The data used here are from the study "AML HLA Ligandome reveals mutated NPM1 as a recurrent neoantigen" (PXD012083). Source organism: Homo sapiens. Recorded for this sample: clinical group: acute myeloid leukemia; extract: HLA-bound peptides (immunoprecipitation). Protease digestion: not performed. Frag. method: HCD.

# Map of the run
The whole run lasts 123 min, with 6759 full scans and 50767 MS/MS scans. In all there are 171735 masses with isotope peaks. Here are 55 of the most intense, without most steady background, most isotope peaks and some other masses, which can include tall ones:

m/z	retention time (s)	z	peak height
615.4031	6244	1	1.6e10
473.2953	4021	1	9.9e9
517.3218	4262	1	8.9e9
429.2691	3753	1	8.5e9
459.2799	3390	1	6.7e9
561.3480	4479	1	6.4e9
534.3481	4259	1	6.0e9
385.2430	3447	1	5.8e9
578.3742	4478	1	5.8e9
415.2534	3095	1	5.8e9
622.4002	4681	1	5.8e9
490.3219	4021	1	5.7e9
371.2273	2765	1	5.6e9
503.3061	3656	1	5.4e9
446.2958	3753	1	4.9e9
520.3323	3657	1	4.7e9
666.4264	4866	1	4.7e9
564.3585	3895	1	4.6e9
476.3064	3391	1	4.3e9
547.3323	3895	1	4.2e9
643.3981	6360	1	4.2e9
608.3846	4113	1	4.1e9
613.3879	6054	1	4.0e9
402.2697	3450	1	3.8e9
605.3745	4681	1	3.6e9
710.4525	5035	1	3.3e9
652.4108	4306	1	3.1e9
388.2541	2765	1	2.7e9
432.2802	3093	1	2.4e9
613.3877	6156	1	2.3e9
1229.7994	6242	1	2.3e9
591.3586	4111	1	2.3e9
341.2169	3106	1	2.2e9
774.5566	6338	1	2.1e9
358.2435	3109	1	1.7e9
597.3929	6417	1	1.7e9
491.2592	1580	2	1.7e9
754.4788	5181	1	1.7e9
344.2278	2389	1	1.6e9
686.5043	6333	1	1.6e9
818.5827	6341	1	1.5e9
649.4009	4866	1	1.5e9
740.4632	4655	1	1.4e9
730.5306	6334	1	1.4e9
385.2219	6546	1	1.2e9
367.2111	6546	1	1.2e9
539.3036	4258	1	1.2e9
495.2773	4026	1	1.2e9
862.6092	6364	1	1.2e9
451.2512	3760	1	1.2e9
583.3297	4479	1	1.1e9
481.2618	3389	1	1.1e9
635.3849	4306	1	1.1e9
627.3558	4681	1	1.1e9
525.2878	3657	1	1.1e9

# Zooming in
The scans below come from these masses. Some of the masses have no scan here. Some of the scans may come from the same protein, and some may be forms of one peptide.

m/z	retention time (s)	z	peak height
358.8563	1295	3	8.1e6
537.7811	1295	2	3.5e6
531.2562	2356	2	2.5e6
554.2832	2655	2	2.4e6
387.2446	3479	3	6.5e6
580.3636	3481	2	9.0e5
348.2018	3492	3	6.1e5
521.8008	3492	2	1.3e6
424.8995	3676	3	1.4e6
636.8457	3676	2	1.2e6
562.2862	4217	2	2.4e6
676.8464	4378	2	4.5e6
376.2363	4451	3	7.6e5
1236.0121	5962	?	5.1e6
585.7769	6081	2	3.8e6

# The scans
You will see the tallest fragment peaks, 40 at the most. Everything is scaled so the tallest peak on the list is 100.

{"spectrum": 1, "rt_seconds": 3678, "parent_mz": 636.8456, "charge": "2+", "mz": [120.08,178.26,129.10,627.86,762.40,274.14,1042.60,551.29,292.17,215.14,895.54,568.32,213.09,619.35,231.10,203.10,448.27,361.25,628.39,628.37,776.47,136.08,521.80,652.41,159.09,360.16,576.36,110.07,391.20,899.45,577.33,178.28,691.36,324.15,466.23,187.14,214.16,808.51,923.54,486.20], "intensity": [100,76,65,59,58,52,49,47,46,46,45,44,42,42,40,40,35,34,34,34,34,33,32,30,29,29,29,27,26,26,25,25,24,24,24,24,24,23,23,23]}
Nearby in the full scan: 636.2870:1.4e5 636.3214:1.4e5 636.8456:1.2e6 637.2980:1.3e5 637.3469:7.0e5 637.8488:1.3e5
Possible peptides:
- ETFSGVYKKLT	confident, 99%
Assignments: 120.08: imm(F), 136.08: imm(Y), 203.10: a2, 213.09: b2-H2O, 215.14: y2-H2O, 231.10: b2, 292.17: internal YK, 360.16: b3-H2O, 361.25: y3, 391.20: internal FSGV, 448.27: y8^2, 521.80: y9^2, 568.32: b10-H2O^2, 577.33: b10^2, 652.41: y5, 808.51: y7, 895.54: y8, 1042.60: y9

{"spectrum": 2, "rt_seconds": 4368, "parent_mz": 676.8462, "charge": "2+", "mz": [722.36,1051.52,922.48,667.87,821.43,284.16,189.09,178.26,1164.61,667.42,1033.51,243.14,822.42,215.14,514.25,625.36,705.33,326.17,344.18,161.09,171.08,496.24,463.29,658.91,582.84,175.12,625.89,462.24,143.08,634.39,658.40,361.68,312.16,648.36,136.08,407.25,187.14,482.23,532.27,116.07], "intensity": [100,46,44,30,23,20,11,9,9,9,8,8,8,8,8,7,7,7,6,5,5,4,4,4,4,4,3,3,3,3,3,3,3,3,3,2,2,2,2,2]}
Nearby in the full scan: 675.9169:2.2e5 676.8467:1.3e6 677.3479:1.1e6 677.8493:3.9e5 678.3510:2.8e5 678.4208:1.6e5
Possible peptides:
- STIETVPYWTR	confident, 99%
Assignments: 136.08: imm(Y), 161.09: a2, 171.08: b2-H2O, 175.12: y1, 187.14: internal TI-CO, 189.09: b2, 215.14: internal TI, 243.14: internal IE, 284.16: b3-H2O, 326.17: internal TIE-H2O, 344.18: internal TIE, 361.68: y5^2, 462.24: y3, 514.25: b5-H2O, 532.27: b5, 705.33: y5-NH3, 722.36: y5, 821.43: y6, 922.48: y7, 1033.51: y8-H2O, 1051.52: y8, 1164.61: y9

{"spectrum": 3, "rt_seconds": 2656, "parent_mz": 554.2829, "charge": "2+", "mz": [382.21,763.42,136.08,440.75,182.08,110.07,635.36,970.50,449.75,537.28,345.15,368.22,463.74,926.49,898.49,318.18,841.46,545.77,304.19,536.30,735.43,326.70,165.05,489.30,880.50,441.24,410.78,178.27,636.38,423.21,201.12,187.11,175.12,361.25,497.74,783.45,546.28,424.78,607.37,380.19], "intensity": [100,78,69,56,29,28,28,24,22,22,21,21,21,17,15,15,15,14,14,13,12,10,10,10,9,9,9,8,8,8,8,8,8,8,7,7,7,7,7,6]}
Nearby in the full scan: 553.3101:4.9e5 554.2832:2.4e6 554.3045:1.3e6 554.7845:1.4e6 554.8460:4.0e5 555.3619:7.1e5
Possible peptides:
- HERIVQYY	confident, 99%
Assignments: 110.07: imm(H), 136.08: imm(Y), 182.08: y1, 318.18: b5^2, 345.15: y2, 382.21: b6^2, 423.21: b3, 463.74: b7^2, 536.30: b4, 545.77: precursor-NH3^2, 607.37: a5, 635.36: b5, 735.43: a6, 763.42: b6, 841.46: y6, 898.49: a7, 926.49: b7, 970.50: y7

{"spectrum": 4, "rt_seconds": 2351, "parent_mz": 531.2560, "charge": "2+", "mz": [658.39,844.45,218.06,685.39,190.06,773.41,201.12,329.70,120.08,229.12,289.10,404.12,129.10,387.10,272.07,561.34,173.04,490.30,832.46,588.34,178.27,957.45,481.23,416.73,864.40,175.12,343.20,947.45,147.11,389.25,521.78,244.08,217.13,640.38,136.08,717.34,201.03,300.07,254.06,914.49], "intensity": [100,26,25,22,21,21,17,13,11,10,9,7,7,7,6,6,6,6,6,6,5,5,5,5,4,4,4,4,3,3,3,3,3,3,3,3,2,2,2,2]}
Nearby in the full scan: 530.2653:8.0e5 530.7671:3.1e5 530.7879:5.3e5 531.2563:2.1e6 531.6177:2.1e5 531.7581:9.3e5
Possible peptides:
- NCADPATLTR	confident, 99%
Assignments: 175.12: y1, 190.06: a2, 201.03: b2-NH3, 218.06: b2, 272.07: b3-NH3, 289.10: b3, 329.70: y6^2, 387.10: b4-NH3, 389.25: y3, 404.12: b4, 490.30: y4, 561.34: y5, 640.38: y6-H2O, 658.39: y6, 773.41: y7, 844.45: y8, 947.45: y9

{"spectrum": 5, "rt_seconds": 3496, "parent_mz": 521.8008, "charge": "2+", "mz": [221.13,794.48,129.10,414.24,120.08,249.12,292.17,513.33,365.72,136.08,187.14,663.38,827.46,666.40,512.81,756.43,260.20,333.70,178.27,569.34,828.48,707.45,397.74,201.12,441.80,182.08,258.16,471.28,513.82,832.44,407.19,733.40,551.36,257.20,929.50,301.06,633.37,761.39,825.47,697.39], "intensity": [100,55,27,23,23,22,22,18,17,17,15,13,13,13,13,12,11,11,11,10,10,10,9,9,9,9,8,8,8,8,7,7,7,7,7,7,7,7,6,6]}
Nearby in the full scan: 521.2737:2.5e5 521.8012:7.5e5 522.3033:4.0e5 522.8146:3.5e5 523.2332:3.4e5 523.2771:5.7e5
Possible peptides:
- TFSGVYKKL	confident, 99%
Assignments: 120.08: imm(F), 136.08: imm(Y), 221.13: a2, 249.12: b2, 257.20: internal KK, 260.20: y2, 292.17: internal YK, 397.74: y7^2, 407.19: internal SGVY, 471.28: y8^2, 551.36: y4, 707.45: y6, 794.48: y7

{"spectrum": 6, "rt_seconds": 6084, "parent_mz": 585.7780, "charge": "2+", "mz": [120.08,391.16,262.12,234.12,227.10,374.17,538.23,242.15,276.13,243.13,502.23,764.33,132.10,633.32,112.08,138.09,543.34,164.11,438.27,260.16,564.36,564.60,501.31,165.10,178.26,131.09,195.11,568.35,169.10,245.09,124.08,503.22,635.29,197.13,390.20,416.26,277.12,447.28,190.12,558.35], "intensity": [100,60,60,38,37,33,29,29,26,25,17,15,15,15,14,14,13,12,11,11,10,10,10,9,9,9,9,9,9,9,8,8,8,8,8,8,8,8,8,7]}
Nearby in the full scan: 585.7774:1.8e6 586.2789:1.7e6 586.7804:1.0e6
Possible peptides:
- NFEFPEFQL	confident, 99%
Assignments: 120.08: imm(F), 132.10: y1, 227.10: internal PE, 234.12: a2, 242.15: y2-H2O, 243.13: y2-NH3, 245.09: b2-NH3, 260.16: y2, 262.12: b2, 276.13: internal FQ, 277.12: internal FE, 390.20: y3-NH3, 391.16: b3, 502.23: internal PEFQ, 538.23: b4, 633.32: y5, 635.29: b5, 764.33: b6

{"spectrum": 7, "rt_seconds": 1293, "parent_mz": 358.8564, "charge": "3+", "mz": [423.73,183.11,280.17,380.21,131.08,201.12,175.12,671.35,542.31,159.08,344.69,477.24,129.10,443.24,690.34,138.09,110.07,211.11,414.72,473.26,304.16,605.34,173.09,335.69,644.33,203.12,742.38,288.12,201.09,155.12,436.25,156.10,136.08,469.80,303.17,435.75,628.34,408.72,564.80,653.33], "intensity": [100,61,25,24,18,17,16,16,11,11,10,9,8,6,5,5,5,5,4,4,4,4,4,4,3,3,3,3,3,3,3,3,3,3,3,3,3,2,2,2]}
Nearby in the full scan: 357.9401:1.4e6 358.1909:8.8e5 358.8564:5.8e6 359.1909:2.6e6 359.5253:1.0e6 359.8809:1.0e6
Possible peptides:
- EVSAEVRER	confident, 99%
Assignments: 131.08: internal SA-CO, 159.08: internal SA, 175.12: y1, 201.12: a2, 211.11: b2-H2O, 280.17: y4^2, 288.12: internal SAE, 304.16: y2, 335.69: y5-H2O^2, 344.69: y5^2, 380.21: y6^2, 414.72: y7-H2O^2, 423.73: y7^2, 443.24: y3-NH3, 473.26: y8^2, 542.31: y4-NH3, 671.35: y5-NH3, 742.38: y6-NH3

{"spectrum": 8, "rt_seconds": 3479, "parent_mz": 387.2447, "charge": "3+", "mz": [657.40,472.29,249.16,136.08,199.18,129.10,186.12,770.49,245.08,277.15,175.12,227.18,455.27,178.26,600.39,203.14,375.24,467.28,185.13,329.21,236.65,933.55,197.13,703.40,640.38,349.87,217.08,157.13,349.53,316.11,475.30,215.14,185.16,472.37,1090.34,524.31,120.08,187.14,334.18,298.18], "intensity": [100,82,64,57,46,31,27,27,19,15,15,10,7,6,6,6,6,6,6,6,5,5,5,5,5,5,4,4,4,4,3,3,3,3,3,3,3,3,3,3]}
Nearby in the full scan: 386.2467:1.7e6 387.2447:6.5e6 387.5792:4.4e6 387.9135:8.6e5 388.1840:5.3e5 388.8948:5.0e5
Possible peptides:
- IIYIGKPSLR	confident, 99%
Assignments: 136.08: imm(Y), 175.12: y1, 186.12: internal GK, 199.18: a2, 227.18: b2, 236.65: y4^2, 249.16: internal IY-CO, 277.15: internal IY, 298.18: internal PSL, 329.21: y6^2, 334.18: internal YIG, 375.24: y3, 455.27: y4-NH3, 467.28: y8^2, 472.29: y4, 600.39: y5, 640.38: y6-NH3, 657.40: y6, 770.49: y7, 933.55: y8

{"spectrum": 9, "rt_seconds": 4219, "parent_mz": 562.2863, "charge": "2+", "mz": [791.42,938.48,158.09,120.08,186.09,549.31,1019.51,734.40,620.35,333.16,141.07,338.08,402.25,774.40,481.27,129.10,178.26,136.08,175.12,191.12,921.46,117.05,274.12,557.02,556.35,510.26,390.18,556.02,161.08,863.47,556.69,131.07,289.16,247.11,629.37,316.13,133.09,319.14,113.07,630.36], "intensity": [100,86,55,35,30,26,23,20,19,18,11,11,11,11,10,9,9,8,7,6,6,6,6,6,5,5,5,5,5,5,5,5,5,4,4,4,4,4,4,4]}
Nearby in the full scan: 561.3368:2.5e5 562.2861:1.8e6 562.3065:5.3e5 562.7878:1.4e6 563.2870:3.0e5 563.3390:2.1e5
Possible peptides:
- NAFGNAFLNR	confident, 99%
Assignments: 120.08: imm(F), 158.09: a2, 175.12: y1, 186.09: b2, 289.16: y2, 316.13: b3-NH3, 319.14: internal FGN, 333.16: b3, 390.18: b4, 402.25: y3, 549.31: y4, 620.35: y5, 734.40: y6, 774.40: y7-NH3, 791.42: y7, 921.46: y8-NH3, 938.48: y8

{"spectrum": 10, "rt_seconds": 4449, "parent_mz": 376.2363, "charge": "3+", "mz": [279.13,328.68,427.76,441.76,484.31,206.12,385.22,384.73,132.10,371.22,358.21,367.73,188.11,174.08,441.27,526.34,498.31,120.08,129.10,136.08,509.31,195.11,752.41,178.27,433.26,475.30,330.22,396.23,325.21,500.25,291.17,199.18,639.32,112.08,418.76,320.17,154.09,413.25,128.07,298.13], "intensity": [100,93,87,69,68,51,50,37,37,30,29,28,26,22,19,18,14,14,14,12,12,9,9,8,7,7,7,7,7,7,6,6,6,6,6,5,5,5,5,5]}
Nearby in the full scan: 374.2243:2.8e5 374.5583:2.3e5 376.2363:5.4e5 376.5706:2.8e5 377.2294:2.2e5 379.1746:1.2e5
Possible peptides:
- ERVDRIILL	confident, 99%
Assignments: 132.10: y1, 320.17: b5-NH3^2, 328.68: b5^2, 385.22: b3, 441.76: b7^2, 498.31: b8^2, 500.25: b4, 639.32: b5-NH3, 752.41: b6-NH3

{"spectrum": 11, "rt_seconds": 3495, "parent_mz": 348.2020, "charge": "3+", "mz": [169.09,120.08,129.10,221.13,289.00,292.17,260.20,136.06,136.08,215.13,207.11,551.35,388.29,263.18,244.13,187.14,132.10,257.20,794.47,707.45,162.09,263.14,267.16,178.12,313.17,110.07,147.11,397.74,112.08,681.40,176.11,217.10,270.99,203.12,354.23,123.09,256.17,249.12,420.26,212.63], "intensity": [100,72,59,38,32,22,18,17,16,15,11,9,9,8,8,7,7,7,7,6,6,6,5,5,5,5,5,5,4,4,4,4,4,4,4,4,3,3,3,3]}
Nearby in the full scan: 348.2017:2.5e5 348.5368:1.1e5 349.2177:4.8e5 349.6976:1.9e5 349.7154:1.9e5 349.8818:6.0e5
The same neutral mass as scan 5, in a different charge state and at about the same time. The peaks in common include that scan's b2, y2, y4, y6, y7 and y7^2.
Possible peptides:
- TFSGVYKKL	confident, 99%
Assignments: 120.08: imm(F), 132.10: y1, 136.08: imm(Y), 221.13: a2, 244.13: internal SGV, 249.12: b2, 260.20: y2, 354.23: y6^2, 388.29: y3, 397.74: y7^2, 420.26: internal YKK, 551.35: y4, 707.45: y6, 794.47: y7

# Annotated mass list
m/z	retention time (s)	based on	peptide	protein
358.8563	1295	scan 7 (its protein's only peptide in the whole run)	EVSAEVRER	ZWINT (rests on one peptide)
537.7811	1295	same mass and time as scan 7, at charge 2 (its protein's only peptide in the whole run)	EVSAEVRER	ZWINT (rests on one peptide)
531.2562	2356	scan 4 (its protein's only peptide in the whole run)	NCADPATLTR	CDKN2A (or a close relative) (rests on one peptide)
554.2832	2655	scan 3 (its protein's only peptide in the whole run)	HERIVQYY	MAP3K2 (or a close relative) (rests on one peptide)
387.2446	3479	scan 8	IIYIGKPSLR	MICU2
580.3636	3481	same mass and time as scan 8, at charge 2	IIYIGKPSLR	MICU2
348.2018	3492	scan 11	TFSGVYKKL	RPS7
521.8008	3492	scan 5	TFSGVYKKL	RPS7
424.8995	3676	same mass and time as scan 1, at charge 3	ETFSGVYKKLT	RPS7
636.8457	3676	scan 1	ETFSGVYKKLT	RPS7
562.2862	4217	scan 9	NAFGNAFLNR	EHD1 (or a close relative)
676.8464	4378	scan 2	STIETVPYWTR	RACGAP1
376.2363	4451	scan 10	ERVDRIILL	EHD1 (or a close relative)
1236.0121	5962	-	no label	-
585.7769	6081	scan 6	NFEFPEFQL	RPS7

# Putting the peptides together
- Scans 1, 5, 6 and 11: 3 peptides of Small ribosomal subunit protein eS7 (RPS7, P62081). These scans cover residues 171-181 and 186-194 of its 194 residues.
- Scans 9 and 10: 2 peptides of EH domain-containing protein 1 (EHD1, Q9H4M9). These scans cover residues 126-135 and 180-188 of its 534 residues. Each could also come from a close relative.